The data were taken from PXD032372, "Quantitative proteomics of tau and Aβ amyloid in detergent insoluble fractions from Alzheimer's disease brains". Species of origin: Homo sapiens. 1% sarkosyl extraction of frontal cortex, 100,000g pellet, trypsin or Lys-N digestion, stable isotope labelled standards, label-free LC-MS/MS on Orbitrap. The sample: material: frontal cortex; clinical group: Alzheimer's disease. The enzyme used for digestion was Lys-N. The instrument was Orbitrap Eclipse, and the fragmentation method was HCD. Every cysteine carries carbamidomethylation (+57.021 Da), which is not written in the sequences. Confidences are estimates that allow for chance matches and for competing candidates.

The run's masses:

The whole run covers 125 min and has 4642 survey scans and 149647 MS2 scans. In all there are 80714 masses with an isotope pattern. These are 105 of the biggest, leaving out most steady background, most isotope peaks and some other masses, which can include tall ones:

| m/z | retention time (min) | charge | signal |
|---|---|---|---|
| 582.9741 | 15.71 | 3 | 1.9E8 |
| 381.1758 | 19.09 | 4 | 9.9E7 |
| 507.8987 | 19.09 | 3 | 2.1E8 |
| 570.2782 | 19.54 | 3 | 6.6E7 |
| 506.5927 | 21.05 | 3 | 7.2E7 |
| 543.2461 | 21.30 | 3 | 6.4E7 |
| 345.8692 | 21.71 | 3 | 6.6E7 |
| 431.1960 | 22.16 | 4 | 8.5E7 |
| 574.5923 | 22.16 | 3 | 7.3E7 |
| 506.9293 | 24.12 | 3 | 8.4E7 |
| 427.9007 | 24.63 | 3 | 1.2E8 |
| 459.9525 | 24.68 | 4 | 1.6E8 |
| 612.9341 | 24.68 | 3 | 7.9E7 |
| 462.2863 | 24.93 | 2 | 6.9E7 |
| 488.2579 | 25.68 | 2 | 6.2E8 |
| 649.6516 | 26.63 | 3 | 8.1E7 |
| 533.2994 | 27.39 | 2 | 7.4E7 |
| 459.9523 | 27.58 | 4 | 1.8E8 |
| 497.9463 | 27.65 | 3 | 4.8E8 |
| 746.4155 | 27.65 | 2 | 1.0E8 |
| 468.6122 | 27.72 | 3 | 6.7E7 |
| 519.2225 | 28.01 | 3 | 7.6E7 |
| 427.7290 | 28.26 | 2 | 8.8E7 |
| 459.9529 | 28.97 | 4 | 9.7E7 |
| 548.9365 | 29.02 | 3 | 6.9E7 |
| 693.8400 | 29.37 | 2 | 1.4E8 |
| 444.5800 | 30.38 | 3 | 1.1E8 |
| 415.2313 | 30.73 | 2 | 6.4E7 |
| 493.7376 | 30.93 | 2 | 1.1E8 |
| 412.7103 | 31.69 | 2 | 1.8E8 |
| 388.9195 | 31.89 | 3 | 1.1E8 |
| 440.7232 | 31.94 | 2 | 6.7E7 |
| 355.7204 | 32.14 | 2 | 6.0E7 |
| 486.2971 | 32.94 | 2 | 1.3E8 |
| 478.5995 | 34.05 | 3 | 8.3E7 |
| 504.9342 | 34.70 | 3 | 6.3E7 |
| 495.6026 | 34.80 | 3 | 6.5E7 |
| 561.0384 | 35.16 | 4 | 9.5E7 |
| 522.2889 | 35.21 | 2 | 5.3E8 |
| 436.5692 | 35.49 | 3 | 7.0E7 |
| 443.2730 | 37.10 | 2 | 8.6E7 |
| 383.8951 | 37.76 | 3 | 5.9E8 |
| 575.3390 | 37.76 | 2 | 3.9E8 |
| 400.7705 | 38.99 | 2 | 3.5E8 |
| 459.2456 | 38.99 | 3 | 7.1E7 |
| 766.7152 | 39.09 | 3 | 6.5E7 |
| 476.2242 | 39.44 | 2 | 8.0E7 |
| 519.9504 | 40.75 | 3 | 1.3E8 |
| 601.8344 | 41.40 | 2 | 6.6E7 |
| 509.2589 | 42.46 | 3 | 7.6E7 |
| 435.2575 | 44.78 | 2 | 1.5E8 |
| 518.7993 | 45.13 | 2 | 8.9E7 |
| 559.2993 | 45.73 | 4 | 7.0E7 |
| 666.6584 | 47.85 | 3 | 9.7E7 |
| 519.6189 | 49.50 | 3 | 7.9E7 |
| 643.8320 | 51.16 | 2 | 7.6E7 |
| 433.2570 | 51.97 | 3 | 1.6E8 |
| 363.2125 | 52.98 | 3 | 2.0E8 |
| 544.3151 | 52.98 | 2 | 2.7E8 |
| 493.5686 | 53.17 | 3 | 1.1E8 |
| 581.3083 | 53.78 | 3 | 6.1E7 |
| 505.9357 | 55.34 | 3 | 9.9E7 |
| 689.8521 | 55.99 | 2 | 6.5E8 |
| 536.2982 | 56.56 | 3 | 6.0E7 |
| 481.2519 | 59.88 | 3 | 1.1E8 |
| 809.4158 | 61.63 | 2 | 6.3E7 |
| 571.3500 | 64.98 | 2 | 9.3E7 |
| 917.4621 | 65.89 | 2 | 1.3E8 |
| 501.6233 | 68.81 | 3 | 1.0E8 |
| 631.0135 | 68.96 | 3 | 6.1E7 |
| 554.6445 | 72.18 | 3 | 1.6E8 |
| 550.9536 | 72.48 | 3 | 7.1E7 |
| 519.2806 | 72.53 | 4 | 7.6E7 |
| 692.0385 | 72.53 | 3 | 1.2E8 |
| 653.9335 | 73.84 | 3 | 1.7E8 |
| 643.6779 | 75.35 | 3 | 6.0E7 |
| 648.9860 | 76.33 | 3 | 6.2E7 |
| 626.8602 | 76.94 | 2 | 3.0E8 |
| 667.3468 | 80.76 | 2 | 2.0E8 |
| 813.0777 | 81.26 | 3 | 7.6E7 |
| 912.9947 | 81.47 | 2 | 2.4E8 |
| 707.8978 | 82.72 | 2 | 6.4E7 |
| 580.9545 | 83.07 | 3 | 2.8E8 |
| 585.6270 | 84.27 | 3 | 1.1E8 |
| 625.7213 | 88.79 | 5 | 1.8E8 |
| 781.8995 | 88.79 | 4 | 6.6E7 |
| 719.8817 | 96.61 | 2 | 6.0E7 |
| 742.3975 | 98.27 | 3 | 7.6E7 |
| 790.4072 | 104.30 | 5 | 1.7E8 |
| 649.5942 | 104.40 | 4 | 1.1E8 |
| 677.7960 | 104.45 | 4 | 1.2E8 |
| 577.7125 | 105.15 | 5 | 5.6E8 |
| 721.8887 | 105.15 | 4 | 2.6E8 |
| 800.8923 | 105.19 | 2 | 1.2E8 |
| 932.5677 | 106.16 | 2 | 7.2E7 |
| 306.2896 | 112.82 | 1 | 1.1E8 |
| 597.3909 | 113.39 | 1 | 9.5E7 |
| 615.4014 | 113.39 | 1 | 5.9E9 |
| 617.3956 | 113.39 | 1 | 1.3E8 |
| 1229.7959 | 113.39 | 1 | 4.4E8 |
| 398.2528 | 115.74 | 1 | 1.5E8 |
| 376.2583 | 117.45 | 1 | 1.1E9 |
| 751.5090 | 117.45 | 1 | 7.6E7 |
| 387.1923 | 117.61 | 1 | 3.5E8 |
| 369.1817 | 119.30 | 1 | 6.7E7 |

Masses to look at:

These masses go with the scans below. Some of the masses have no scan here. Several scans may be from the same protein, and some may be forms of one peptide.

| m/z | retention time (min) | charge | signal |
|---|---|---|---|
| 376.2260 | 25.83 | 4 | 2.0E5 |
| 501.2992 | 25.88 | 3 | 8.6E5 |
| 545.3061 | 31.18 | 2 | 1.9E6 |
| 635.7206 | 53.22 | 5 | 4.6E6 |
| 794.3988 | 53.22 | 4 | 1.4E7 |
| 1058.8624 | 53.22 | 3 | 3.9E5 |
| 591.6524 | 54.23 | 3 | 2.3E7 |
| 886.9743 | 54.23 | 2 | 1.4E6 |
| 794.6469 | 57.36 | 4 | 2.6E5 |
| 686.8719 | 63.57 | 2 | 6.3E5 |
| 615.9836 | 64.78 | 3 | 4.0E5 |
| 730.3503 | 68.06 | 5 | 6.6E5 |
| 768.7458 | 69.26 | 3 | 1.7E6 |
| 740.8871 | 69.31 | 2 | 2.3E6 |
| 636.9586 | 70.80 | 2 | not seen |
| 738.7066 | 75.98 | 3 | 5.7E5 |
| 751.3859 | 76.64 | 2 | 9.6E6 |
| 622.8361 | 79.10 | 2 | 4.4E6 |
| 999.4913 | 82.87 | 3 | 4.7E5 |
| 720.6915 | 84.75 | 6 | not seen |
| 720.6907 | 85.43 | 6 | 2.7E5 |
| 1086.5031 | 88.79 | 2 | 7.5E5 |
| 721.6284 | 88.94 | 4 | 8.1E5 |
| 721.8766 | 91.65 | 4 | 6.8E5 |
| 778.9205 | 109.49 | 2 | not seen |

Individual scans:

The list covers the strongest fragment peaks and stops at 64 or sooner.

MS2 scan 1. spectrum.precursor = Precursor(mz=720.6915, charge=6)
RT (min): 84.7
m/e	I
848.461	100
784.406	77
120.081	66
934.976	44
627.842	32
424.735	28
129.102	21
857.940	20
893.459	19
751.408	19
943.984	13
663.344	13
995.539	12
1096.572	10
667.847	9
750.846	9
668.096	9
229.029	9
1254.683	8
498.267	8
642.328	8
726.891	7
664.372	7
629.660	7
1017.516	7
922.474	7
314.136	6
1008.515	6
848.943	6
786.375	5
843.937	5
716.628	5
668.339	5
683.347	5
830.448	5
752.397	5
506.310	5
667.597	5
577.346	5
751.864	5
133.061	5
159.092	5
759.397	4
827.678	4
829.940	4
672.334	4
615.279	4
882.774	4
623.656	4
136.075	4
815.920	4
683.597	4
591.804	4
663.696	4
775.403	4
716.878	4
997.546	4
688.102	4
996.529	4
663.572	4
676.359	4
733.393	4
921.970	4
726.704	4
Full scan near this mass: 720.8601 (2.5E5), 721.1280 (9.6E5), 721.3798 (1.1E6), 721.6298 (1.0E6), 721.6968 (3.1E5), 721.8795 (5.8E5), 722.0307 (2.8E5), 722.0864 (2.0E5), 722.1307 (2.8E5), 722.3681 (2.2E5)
Best candidate: KVWGSIKGLTEGLHGFHVHEFGDNTAGCTSAGPHFNPLSR isolated at M+1
P(correct): 0.60
Other candidates: other - 0.40
Explained peaks: 120.081 imm F, 159.092 imm W, 591.804 y11++, 642.328 y12++, 733.393 y6, 750.846 y14++, 786.375 y15++, 882.774 b24+++

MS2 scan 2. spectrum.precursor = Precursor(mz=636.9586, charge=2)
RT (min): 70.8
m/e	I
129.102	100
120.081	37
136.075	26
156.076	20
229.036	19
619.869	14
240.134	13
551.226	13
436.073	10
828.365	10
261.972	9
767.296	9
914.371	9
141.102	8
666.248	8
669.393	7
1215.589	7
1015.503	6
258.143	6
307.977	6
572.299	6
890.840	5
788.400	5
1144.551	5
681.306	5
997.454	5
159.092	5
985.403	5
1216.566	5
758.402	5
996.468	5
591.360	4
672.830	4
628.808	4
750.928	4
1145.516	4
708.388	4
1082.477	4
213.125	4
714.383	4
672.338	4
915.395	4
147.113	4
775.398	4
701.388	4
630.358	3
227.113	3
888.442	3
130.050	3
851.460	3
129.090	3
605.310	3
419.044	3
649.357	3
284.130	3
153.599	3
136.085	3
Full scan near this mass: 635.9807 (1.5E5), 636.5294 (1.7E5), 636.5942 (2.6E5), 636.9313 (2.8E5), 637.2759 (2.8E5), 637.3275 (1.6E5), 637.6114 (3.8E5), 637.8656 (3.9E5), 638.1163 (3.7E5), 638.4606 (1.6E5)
Best candidate: unknown
Several fragments fit a peptide of similar m/z: KYEEMFPAFTDSREC/3 at m/z 637.28, with 551.226 y4, 666.248 y5, 767.296 y6, 828.365 b6, 914.371 y7, 985.403 y8

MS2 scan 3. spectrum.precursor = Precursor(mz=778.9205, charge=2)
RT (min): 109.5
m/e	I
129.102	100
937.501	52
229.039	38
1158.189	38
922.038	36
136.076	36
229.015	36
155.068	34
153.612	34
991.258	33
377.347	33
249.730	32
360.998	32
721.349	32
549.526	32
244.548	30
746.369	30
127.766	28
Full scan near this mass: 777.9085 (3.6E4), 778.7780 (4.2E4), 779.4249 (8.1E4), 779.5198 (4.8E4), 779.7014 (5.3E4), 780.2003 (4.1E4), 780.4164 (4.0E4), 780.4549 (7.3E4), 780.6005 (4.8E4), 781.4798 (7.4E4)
Best candidate: unassigned

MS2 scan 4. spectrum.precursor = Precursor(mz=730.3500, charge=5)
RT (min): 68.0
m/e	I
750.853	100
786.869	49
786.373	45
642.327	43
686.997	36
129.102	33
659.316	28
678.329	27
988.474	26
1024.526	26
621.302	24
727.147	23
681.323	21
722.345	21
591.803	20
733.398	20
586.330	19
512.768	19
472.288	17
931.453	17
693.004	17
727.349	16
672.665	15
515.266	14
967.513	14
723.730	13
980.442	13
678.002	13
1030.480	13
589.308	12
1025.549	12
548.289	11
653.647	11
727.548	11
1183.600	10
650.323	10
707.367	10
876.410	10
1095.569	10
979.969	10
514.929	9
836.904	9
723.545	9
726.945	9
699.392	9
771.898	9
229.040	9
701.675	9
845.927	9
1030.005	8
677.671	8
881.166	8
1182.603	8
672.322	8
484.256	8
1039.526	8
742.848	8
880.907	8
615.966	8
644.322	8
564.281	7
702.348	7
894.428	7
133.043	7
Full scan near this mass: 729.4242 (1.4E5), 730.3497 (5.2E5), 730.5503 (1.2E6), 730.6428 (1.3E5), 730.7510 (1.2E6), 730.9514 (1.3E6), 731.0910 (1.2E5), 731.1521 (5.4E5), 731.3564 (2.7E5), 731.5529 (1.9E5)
Best candidate: KGLTEGLHGFHVHEFGDNTAGCTSAGPHFNPLSR
P(correct): 0.99
Explained peaks: 133.043 imm C(cam), 472.288 y4, 484.256 y8++, 512.768 y9++, 514.929 b14+++, 515.266 b14+++ iso1, 548.289 y10++, 586.330 b6, 589.308 b11++, 591.803 y11++, 621.302 b17+++, 642.327 y12++, 659.316 b18+++, 693.004 b19+++, 699.392 b7, 707.367 b13++, 722.345 y13++, 726.945 p-NH3^5, 727.147 p-NH3^5 iso1, 727.349 p-NH3^5 iso2, 727.548 p-NH3^5 iso3, 733.398 y6, 750.853 y14++, 771.898 b14++, 786.373 y15++, 786.869 y15++ iso1, 836.904 y16++, 931.453 b17++, 967.513 y8, 979.969 b18-NH3++, 988.474 b18++, 1024.526 y9, 1030.005 b19-H2O++, 1030.480 b19-NH3++, 1095.569 y10, 1182.603 y11, 1183.600 y11 iso1

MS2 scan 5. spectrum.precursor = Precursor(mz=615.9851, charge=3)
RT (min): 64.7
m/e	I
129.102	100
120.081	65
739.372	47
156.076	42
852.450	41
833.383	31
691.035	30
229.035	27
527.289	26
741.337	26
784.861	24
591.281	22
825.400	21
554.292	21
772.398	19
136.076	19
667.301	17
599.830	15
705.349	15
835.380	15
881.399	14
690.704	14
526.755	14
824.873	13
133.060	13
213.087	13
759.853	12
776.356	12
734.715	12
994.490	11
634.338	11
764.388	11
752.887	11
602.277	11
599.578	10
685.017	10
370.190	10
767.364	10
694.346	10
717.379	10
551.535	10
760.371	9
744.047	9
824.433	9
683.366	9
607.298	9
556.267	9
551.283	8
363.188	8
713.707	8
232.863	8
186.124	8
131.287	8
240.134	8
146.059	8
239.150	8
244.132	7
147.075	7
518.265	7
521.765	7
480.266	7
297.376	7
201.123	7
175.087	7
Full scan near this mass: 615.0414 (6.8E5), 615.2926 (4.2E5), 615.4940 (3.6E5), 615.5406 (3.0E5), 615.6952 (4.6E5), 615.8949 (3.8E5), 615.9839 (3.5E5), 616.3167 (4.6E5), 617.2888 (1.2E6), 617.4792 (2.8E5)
Best candidate: KGDGPVQGIINFEQKES
P(correct): 0.90
Explained peaks: 120.081 imm F, 186.124 b2, 363.188 y3, 370.190 b8++, 554.292 b6, 602.277 y5-H2O, 739.372 b8, 764.388 y14-H2O++, 767.364 y6, 852.450 b9, 881.399 y7, 994.490 y8

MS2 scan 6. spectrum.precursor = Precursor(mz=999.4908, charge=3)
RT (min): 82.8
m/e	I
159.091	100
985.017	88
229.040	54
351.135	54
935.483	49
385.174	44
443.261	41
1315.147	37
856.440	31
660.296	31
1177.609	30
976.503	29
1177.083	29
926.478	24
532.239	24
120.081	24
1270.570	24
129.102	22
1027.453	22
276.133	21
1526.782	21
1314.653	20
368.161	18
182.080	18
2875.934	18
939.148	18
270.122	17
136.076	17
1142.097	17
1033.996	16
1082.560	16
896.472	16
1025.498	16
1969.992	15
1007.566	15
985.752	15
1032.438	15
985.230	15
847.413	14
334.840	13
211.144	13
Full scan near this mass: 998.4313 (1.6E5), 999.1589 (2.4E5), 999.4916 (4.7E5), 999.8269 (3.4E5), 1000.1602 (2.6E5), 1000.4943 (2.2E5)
Best candidate: KGTGVPVGQKGTLQCEASAVPSAEFQWY isolated at M+1
P(correct): 0.90
Explained peaks: 120.081 imm F, 136.076 imm Y, 159.091 imm W, 182.080 y1, 276.133 FQ internal, 368.161 y2, 385.174 PSAE internal, 443.261 b5, 532.239 PSAEF internal, 660.296 PSAEFQ internal, 856.440 b17++, 926.478 b19-H2O++, 935.483 b19++, 976.503 b20-NH3++, 985.017 b20++, 1027.453 y8, 1177.083 b24++, 1314.653 b26++, 1315.147 b26++ iso1

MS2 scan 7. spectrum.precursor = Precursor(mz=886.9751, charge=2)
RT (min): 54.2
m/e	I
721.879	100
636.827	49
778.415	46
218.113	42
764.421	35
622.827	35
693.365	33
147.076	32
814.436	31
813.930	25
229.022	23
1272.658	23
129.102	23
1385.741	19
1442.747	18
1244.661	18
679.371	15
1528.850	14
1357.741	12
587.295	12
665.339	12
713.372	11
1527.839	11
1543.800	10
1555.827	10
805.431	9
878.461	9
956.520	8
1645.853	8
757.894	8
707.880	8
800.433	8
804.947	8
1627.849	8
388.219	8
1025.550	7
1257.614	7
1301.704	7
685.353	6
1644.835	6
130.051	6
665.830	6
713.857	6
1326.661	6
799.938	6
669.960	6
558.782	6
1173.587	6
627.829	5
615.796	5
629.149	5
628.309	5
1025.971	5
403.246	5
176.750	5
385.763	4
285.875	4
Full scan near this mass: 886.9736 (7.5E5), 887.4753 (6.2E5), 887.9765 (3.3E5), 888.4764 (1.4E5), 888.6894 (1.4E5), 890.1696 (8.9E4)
Best candidate: KTGNAGSRLACGVIGIAQ
P(correct): 0.99
Explained peaks: 130.051 y1-NH3, 147.076 y1, 218.113 y2, 388.219 y4, 558.782 b11++, 587.295 b12++, 627.829 b13-H2O++, 628.309 b13-NH3++, 636.827 b13++, 693.365 b14++, 713.372 b15-NH3++, 721.879 b15++, 778.415 b16++, 804.947 b17-H2O++, 805.431 b17-NH3++, 813.930 b17++, 814.436 b17++ iso1, 878.461 p-NH3++, 956.520 b10, 1173.587 b12, 1244.661 y12, 1272.658 b13, 1301.704 y13, 1357.741 a14, 1385.741 b14, 1442.747 b15, 1527.839 a16, 1528.850 a16 iso1, 1543.800 y16, 1555.827 b16, 1627.849 y17-NH3, 1644.835 y17

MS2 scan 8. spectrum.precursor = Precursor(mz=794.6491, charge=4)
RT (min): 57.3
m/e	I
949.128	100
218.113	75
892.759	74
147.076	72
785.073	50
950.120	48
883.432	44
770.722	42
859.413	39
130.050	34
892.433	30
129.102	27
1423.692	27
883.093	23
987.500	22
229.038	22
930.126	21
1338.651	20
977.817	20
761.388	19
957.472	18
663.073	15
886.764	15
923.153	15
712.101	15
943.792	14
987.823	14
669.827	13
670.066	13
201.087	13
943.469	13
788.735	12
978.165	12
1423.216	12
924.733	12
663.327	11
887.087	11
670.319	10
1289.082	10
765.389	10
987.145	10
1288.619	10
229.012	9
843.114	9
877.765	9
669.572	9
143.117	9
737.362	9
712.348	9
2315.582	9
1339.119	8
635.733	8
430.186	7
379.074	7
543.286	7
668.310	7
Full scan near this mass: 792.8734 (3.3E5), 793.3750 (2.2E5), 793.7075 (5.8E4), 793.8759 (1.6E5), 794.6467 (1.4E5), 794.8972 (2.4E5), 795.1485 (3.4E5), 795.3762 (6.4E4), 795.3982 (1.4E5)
Compared with scan 7, this peptide measures about 1402.63 Da heavier. Shared peaks include scan 7's y1 and y2. Shifted by that mass, divided by the ion's charge: that scan's b12++ to 1288.619 (b26++ here), b15++ to 1423.216 (b29++ here).
Best candidate: KADDLGKGGN[Deamidated]EESTKTGNAGSRLACGVIGIAQ
P(correct): 0.65
Other candidates: KADDLGKGGNEESTKTGNAGSRLACGVIGIAQ isolated at M+1 - 0.15; KADDLGKGGNEESTKTGN[Deamidated]AGSRLACGVIGIAQ - 0.05; other - 0.15
Explained peaks for the leading candidate: 130.050 y1-NH3, 147.076 y1, 201.087 y2-NH3, 218.113 y2, 430.186 b4, 543.286 b5, 859.413 b26+++, 892.433 b27+++, 930.126 b28+++, 949.128 b29+++, 957.472 b10, 1288.619 b26++, 1423.216 b29++

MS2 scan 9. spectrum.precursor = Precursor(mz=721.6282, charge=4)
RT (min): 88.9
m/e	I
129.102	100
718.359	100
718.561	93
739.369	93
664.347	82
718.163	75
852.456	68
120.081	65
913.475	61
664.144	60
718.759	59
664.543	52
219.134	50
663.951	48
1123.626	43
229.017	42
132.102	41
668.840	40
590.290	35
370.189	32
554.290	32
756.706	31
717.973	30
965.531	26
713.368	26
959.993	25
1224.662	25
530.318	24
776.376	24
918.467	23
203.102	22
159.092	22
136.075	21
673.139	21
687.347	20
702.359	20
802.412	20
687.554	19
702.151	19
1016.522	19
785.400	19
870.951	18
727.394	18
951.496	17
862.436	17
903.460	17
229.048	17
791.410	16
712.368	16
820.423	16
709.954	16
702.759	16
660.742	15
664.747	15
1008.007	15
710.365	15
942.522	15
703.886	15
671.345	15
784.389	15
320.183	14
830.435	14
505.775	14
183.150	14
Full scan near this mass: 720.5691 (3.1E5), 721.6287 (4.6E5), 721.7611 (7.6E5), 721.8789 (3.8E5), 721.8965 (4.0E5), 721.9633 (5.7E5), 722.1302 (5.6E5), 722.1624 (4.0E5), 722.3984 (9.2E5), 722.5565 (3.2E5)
Relative to scan 5, the neutral mass is about 1037.55 Da heavier. Recurring here: scan 5's b6, b8, b8++ and b9.
Best candidate: KGDGPVQGIINFEQKESNGPVKVWGSI
P(correct): 0.90
Explained peaks: 120.081 imm F, 132.102 y1, 159.092 imm W, 219.134 y2, 370.189 b8++, 554.290 b6, 664.347 b7-H2O, 739.369 b8, 820.423 y15-H2O++, 852.456 b9, 862.436 b16-NH3++, 870.951 b16++, 959.993 y17++, 965.531 b10, 1008.007 y18-NH3++, 1016.522 y18++

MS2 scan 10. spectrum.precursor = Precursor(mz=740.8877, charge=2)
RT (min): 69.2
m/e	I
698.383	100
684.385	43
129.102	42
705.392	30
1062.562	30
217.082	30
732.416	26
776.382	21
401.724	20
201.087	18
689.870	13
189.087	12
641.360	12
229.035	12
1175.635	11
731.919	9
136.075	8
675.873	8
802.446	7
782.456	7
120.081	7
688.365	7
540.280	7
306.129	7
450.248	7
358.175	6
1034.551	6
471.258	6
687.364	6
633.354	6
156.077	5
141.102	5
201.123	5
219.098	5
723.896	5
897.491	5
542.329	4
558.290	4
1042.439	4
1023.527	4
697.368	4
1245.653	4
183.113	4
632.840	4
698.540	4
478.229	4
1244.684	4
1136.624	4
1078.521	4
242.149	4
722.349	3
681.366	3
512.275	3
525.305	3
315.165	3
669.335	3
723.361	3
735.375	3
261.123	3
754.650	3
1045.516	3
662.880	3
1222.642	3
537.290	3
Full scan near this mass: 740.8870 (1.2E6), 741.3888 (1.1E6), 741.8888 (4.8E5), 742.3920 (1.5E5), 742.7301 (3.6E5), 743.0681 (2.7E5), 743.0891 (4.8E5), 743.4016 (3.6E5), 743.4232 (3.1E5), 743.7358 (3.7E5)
Best candidate: KVTVNYPPYISEA
P(correct): 0.99
Explained peaks: 136.075 imm Y, 201.087 y2-H2O, 219.098 y2, 306.129 y3, 315.165 TVN internal, 358.175 YPP internal, 401.724 b7++, 450.248 b8++, 471.258 PPYI internal, 478.229 TVNY internal, 525.305 b5-NH3, 542.329 b5, 558.290 PPYIS internal, 687.364 b12-H2O++, 688.365 b6-NH3, 705.392 b6, 776.382 y7, 802.446 b7, 1062.562 b9, 1175.635 b10, 1245.653 b11-NH3

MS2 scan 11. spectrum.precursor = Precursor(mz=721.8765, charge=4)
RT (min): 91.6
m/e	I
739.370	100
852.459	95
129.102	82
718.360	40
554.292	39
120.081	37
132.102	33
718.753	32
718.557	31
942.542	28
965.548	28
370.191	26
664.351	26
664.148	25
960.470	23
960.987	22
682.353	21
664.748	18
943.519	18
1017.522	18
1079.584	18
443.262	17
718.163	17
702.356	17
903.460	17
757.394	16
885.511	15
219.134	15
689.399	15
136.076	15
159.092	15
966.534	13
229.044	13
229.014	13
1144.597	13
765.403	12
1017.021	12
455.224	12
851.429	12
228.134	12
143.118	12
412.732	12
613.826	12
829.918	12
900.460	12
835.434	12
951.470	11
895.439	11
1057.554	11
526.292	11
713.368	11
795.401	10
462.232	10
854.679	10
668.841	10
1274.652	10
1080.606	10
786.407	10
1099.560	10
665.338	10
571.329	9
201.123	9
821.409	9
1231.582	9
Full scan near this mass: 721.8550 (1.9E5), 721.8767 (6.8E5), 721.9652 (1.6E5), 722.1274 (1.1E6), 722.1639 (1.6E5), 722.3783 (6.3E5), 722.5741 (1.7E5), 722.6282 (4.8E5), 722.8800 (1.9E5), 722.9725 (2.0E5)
Relative to scan 9, this peptide measures about 0.99 Da heavier. Recurring here: scan 9's b6, b8, b8++, b9, b10, y1 and y2. Shifted by that mass, divided by the ion's charge: that scan's y17++ to 960.470, y18++ to 1017.021.
Best candidate: KGDGPVQGIINFEQKESN[Deamidated]GPVKVWGSI
P(correct): 0.98
Explained peaks: 120.081 imm F, 132.102 y1, 159.092 imm W, 201.123 y2-H2O, 219.134 y2, 228.134 VQ internal, 370.191 b8++, 443.262 y8++, 455.224 b5, 462.232 y4, 554.292 b6, 613.826 b12++, 664.351 b7-H2O, 665.338 b7-NH3, 682.353 b7, 689.399 y6, 739.370 b8, 765.403 y14++, 821.409 y15-NH3++, 829.918 y15++, 835.434 b9-NH3, 852.459 b9, 885.511 y8, 900.460 y25+++, 903.460 y16++, 942.542 y9, 951.470 y17-H2O++, 960.470 y17++, 965.548 b10, 1017.021 y18++, 1017.522 y18++ iso1, 1057.554 y10, 1079.584 b11, 1144.597 y11

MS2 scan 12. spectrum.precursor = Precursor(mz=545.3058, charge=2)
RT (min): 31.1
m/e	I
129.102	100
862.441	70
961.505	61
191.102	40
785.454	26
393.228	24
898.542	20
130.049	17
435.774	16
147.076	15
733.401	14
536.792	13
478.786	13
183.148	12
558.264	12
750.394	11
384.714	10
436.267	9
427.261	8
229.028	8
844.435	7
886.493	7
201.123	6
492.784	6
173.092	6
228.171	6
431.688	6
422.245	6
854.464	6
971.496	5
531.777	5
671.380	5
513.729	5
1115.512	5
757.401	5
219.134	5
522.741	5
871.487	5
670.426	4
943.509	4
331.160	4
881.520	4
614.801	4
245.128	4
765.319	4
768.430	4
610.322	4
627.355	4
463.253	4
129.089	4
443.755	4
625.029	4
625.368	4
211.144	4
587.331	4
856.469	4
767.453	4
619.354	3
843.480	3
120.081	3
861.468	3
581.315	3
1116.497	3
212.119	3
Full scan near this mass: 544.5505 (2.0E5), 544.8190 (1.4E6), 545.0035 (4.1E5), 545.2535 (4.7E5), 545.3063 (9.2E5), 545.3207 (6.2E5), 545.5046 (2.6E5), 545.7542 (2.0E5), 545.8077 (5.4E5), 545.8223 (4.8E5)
Best candidate: KVENRPFLS
P(correct): 0.99
Explained peaks: 120.081 imm F, 201.123 y2-H2O, 211.144 b2-NH3, 219.134 y2, 228.171 b2, 463.253 y4, 492.784 b8++, 536.792 p-NH3++, 610.322 b5-NH3, 619.354 y5, 627.355 b5, 733.401 y6, 843.480 a7, 844.435 y7-H2O, 854.464 b7-NH3, 862.441 y7, 871.487 b7, 943.509 y8-H2O, 961.505 y8

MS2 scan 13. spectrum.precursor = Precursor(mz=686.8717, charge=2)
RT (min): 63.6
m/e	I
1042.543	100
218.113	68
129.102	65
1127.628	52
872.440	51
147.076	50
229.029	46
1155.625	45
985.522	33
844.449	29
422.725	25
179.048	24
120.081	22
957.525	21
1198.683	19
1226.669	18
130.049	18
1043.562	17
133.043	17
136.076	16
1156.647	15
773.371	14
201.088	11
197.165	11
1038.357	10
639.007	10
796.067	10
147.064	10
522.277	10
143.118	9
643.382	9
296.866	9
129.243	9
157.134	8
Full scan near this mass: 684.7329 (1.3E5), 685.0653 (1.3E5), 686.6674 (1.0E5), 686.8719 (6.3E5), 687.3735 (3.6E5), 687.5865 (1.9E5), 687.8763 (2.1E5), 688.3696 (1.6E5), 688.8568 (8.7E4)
Compared with scan 7, this peptide measures about 400.21 Da lighter. Shared peaks include scan 7's y1 and y2. Moved by the same mass: scan 7's b12 to 773.371 (b8 here), b13 to 872.440 (b9 here), b14 to 985.522 (b10 here), b15 to 1042.543 (b11 here), b16 to 1155.625 (b12 here).
Best candidate: AGSRLACGVIGIAQ
P(correct): 0.90
Explained peaks: 130.049 y1-NH3, 133.043 imm C(cam), 147.076 y1, 201.088 y2-NH3, 218.113 y2, 773.371 b8, 844.449 a9, 872.440 b9, 957.525 a10, 985.522 b10, 1042.543 b11, 1127.628 a12, 1155.625 b12, 1226.669 b13

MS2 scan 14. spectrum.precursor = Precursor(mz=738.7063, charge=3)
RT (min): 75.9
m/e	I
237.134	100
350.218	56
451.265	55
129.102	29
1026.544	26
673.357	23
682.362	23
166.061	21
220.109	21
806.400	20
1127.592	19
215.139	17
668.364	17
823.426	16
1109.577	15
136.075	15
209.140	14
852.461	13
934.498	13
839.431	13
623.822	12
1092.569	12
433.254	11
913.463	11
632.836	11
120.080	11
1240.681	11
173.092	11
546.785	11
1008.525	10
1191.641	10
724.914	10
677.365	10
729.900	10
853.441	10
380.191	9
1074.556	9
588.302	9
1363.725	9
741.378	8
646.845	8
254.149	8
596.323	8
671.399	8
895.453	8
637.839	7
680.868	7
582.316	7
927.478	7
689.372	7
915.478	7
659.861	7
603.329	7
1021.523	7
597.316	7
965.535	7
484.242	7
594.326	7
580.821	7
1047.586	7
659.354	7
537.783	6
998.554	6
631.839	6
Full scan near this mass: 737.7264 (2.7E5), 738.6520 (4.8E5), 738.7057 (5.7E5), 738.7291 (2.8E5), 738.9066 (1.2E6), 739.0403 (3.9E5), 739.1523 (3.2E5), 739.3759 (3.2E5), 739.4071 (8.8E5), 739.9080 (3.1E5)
Best candidate: KGDGPVQGIINFEQKESN[Deamidated]GPV
P(correct): 0.40
Other candidates: KGDGPVQGIIN[Deamidated]FEQKESNGPV - 0.10; other - 0.50
Explained peaks for the leading candidate: 120.080 imm F, 215.139 y2, 254.149 y3-H2O, 682.362 b7, 852.461 b9, 965.535 b10

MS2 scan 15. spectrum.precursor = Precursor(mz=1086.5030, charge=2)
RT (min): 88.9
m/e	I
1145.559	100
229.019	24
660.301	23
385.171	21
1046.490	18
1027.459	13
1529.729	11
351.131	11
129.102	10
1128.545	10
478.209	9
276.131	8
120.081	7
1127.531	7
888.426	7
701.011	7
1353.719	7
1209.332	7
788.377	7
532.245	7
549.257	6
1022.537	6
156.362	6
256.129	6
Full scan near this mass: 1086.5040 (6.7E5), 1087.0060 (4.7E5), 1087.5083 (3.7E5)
Best candidate: KGTLQCEASAVPSAEFQWY
P(correct): 0.60
Other candidates: other - 0.40
Explained peaks: 120.081 imm F, 256.129 PSA internal, 385.171 PSAE internal, 478.209 y3-H2O, 660.301 PSAEFQ internal, 888.426 b8, 1027.459 y8, 1046.490 b10, 1127.531 b11-H2O, 1128.545 b11-NH3, 1145.559 b11, 1529.729 b15

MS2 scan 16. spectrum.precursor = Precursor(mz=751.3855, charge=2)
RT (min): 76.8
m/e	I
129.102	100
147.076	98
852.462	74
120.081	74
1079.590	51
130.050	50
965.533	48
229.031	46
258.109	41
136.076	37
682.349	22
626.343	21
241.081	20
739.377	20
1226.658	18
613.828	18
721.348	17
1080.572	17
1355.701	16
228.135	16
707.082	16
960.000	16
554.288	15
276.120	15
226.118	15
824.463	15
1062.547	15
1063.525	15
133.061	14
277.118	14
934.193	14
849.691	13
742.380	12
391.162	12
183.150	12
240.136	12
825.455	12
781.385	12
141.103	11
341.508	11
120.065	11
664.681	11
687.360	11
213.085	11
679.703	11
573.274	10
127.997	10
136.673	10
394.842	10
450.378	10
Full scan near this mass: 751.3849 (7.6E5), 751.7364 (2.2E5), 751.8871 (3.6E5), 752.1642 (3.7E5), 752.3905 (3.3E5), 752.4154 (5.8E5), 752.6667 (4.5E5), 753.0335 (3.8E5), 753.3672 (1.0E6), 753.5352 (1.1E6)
Compared with scan 5, this peptide measures about 344.18 Da lighter. Recurring here: scan 5's b6, b8 and b9.
Best candidate: KGDGPVQGIINFEQ
P(correct): 0.99
Explained peaks: 120.081 imm F, 130.050 y1-NH3, 147.076 y1, 228.135 VQ internal, 258.109 y2-H2O, 276.120 y2, 277.118 FE internal, 391.162 NFE internal, 554.288 b6, 613.828 b12++, 682.349 b7, 739.377 b8, 742.380 p-H2O++, 824.463 a9, 852.462 b9, 965.533 b10, 1062.547 b11-NH3, 1079.590 b11, 1226.658 b12, 1355.701 b13

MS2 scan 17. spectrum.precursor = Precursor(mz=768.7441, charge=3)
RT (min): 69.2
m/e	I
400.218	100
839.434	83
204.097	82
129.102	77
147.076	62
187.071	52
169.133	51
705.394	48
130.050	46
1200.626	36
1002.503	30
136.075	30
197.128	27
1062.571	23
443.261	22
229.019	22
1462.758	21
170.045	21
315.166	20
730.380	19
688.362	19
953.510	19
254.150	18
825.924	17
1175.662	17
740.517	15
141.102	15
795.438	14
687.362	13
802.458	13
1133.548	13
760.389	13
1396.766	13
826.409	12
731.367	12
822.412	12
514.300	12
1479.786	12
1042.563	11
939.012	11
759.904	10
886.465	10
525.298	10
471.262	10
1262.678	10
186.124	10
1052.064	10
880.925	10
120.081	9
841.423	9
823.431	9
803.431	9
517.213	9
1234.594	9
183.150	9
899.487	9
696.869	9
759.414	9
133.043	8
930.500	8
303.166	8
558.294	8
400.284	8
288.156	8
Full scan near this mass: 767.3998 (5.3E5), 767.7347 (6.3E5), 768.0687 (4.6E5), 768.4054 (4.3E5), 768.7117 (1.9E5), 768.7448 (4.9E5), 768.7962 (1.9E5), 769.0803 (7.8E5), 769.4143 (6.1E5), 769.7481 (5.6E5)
Against scan 10, this peptide measures about 823.45 Da heavier. Recurring here: that scan's b6, b7 and b9. Moved by the same mass: that scan's y2 to 1042.563 (y11 here).
Best candidate: KVTVNYPPYISEAKGTGVPVGQ
P(correct): 0.99
Explained peaks: 130.050 y1-NH3, 136.075 imm Y, 147.076 y1, 169.133 VP-CO internal, 186.124 KG internal, 187.071 y2-NH3, 197.128 VP internal, 204.097 y2, 254.150 GVP internal, 303.166 y3, 315.166 TVN internal, 400.218 y4, 471.262 PPYI internal, 525.298 b5-NH3, 558.294 PPYIS internal, 687.362 b12-H2O++, 688.362 b6-NH3, 705.394 b6, 802.458 b7, 899.487 b8, 1042.563 y11, 1062.571 b9, 1175.662 b10, 1262.678 b11, 1462.758 b13

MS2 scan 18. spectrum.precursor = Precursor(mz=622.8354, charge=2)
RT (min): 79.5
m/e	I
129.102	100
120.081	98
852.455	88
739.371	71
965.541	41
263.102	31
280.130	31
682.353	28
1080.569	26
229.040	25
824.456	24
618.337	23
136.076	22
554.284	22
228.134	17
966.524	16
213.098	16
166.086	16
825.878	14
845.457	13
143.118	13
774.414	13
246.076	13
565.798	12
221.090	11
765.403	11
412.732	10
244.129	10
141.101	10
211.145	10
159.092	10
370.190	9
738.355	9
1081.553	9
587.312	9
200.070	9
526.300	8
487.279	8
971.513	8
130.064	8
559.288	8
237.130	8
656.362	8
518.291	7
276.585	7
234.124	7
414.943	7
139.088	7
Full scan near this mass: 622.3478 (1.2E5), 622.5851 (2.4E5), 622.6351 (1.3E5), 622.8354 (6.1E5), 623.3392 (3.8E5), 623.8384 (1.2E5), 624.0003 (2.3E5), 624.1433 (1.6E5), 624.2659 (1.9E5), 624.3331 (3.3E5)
Against scan 16, this peptide measures about 257.10 Da lighter. Shared peaks include that scan's b7, b8, b9 and b10.
Best candidate: KGDGPVQGIINF
P(correct): 0.99
Explained peaks: 120.081 imm F, 166.086 y1, 228.134 VQ internal, 263.102 y2-NH3, 280.130 y2, 370.190 b8++, 682.353 b7, 739.371 b8, 824.456 a9, 852.455 b9, 965.541 b10

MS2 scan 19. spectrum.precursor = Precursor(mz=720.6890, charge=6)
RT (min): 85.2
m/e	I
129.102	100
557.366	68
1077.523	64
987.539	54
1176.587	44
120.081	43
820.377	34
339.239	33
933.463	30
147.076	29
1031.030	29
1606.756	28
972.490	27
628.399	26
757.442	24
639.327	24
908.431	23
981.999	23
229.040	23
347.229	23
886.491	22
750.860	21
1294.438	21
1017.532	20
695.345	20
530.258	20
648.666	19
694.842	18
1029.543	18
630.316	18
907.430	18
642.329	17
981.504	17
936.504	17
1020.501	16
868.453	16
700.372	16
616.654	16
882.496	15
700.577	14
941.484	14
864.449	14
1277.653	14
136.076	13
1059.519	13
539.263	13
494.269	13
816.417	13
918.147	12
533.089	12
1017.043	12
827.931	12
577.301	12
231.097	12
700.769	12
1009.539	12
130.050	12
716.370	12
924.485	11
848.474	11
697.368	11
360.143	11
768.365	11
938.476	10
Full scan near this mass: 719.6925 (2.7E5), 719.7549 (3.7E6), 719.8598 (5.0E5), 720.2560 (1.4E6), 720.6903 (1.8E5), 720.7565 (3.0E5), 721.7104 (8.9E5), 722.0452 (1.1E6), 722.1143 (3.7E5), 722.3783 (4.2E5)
Best candidate: KVWGSIKGLTEGLHGFHVHEFGDNTAGCTSAGPHFNPLSR isolated at M+1
P(correct): 0.55
Other candidates: other - 0.45
Explained peaks: 120.081 imm F, 642.329 y12++, 716.370 y6-NH3, 750.860 y14++, 924.485 b17++

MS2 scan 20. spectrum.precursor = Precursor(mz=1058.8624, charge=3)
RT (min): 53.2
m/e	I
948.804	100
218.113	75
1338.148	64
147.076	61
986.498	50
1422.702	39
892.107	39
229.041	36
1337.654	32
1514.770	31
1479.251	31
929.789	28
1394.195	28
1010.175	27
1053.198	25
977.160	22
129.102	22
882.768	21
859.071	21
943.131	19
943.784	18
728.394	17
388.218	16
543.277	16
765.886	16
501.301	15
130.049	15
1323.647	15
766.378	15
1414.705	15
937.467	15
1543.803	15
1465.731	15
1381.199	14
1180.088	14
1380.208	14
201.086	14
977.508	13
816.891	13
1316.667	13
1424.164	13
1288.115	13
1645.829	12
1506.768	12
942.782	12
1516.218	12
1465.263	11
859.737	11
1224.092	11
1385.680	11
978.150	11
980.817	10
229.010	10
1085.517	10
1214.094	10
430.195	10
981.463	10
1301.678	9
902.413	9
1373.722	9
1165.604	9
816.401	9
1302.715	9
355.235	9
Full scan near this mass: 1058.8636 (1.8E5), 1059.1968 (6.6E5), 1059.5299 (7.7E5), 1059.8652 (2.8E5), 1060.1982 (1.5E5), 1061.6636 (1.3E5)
Compared with scan 7, this peptide measures about 1401.63 Da heavier. The peaks in common include scan 7's y1, y2, y4, y13 and y16. Shifted by that mass, divided by the ion's charge: scan 7's b12++ to 1288.115 (b26++ here), b13++ to 1337.654 (b27++ here), b14++ to 1394.195 (b28++ here), b15++ to 1422.702 (b29++ here), b16++ to 1479.251 (b30++ here).
Best candidate: KADDLGKGGNEESTKTGNAGSRLACGVIGIAQ
P(correct): 0.90
Explained peaks: 130.049 y1-NH3, 147.076 y1, 201.086 y2-NH3, 218.113 y2, 355.235 IGIA internal, 388.218 y4, 430.195 b4, 501.301 y5, 543.277 b5, 728.394 b7, 765.886 b15++, 816.401 b16++, 937.467 b19++, 1053.198 p-NH3+++, 1085.517 b11, 1224.092 y25++, 1288.115 b26++, 1301.678 y13, 1316.667 y27++, 1337.654 b27++, 1338.148 b27++ iso1, 1385.680 b28-NH3++, 1394.195 b28++, 1422.702 b29++, 1479.251 b30++, 1514.770 b31++, 1543.803 y16

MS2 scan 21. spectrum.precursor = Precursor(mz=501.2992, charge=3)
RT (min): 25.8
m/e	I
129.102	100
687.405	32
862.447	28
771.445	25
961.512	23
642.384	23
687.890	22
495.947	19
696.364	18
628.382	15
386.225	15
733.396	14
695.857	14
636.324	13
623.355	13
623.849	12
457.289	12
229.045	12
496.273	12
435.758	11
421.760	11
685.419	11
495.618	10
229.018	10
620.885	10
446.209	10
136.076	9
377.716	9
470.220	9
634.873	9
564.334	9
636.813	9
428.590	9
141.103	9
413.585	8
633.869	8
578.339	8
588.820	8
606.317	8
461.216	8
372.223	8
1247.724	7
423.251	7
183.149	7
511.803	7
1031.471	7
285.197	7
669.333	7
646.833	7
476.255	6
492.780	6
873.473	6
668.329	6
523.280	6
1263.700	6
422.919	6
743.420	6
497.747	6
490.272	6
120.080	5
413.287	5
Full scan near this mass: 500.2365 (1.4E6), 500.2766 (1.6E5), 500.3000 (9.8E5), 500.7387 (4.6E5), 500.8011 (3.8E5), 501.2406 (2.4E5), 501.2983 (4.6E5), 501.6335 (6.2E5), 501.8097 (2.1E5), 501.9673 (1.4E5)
Against scan 12, the neutral mass is about 412.28 Da heavier. Shared peaks include scan 12's y6, y7 and y8.
Best candidate: KKGVKVENRPFLS
P(correct): 0.99
Explained peaks: 120.080 imm F, 129.102 b2++, 413.287 b4, 495.618 p-NH3+++, 511.803 b9-NH3++, 623.355 y11++, 633.869 b11-NH3++, 642.384 b11++, 687.405 y12++, 733.396 y6, 862.447 y7, 961.512 y8

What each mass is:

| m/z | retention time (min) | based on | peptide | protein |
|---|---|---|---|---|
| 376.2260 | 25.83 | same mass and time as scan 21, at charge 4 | KKGVKVENRPFLS | NTM |
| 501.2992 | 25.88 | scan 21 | KKGVKVENRPFLS | NTM |
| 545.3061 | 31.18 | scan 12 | KVENRPFLS | NTM |
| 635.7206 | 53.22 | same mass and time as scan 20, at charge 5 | KADDLGKGGNEESTKTGNAGSRLACGVIGIAQ | SOD1 |
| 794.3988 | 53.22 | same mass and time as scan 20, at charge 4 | KADDLGKGGNEESTKTGNAGSRLACGVIGIAQ | SOD1 |
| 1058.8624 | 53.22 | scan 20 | KADDLGKGGNEESTKTGNAGSRLACGVIGIAQ | SOD1 |
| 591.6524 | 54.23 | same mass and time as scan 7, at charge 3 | KTGNAGSRLACGVIGIAQ | SOD1 |
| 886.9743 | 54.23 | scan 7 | KTGNAGSRLACGVIGIAQ | SOD1 |
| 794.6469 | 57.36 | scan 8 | KADDLGKGGN[Deamidated]EESTKTGNAGSRLACGVIGIAQ (modification uncertain) | SOD1 |
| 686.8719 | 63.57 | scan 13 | AGSRLACGVIGIAQ | SOD1 |
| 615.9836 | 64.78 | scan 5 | KGDGPVQGIINFEQKES | SOD1 |
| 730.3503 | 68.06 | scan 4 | KGLTEGLHGFHVHEFGDNTAGCTSAGPHFNPLSR | SOD1 |
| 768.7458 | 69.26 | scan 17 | KVTVNYPPYISEAKGTGVPVGQ | NTM |
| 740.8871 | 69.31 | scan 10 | KVTVNYPPYISEA | NTM |
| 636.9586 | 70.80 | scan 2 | unassigned | - |
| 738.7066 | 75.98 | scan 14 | KGDGPVQGIINFEQKESN[Deamidated]GPV (only a guess) | SOD1, if the peptide is right |
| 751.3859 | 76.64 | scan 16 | KGDGPVQGIINFEQ | SOD1 |
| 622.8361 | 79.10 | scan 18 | KGDGPVQGIINF | SOD1 |
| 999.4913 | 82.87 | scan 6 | KGTGVPVGQKGTLQCEASAVPSAEFQWY isolated at M+1 | NTM |
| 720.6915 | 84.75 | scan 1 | KVWGSIKGLTEGLHGFHVHEFGDNTAGCTSAGPHFNPLSR isolated at M+1 (uncertain) | SOD1, if the peptide is right |
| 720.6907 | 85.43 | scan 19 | KVWGSIKGLTEGLHGFHVHEFGDNTAGCTSAGPHFNPLSR isolated at M+1 (uncertain) | SOD1, if the peptide is right |
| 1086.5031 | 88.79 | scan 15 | KGTLQCEASAVPSAEFQWY (uncertain) | NTM, if the peptide is right |
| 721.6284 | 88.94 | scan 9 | KGDGPVQGIINFEQKESNGPVKVWGSI | SOD1 |
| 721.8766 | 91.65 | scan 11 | KGDGPVQGIINFEQKESN[Deamidated]GPVKVWGSI | SOD1 |
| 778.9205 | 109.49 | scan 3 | unassigned | - |

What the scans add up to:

- Scans 4, 5, 7, 8, 9, 11, 13, 16, 18 and 20: 8 peptides of Superoxide dismutase [Cu-Zn] (SOD1, P00441). These scans cover residues 10-70 and 123-154 of its 154 residues. Scans 1, 14 and 19 may belong here too.
- Scans 6, 10, 12, 17 and 21: 5 peptides of Neurotrimin (NTM, Q9P121). These scans cover residues 216-256 and 266-278 of its 344 residues. Scan 15 may belong here too.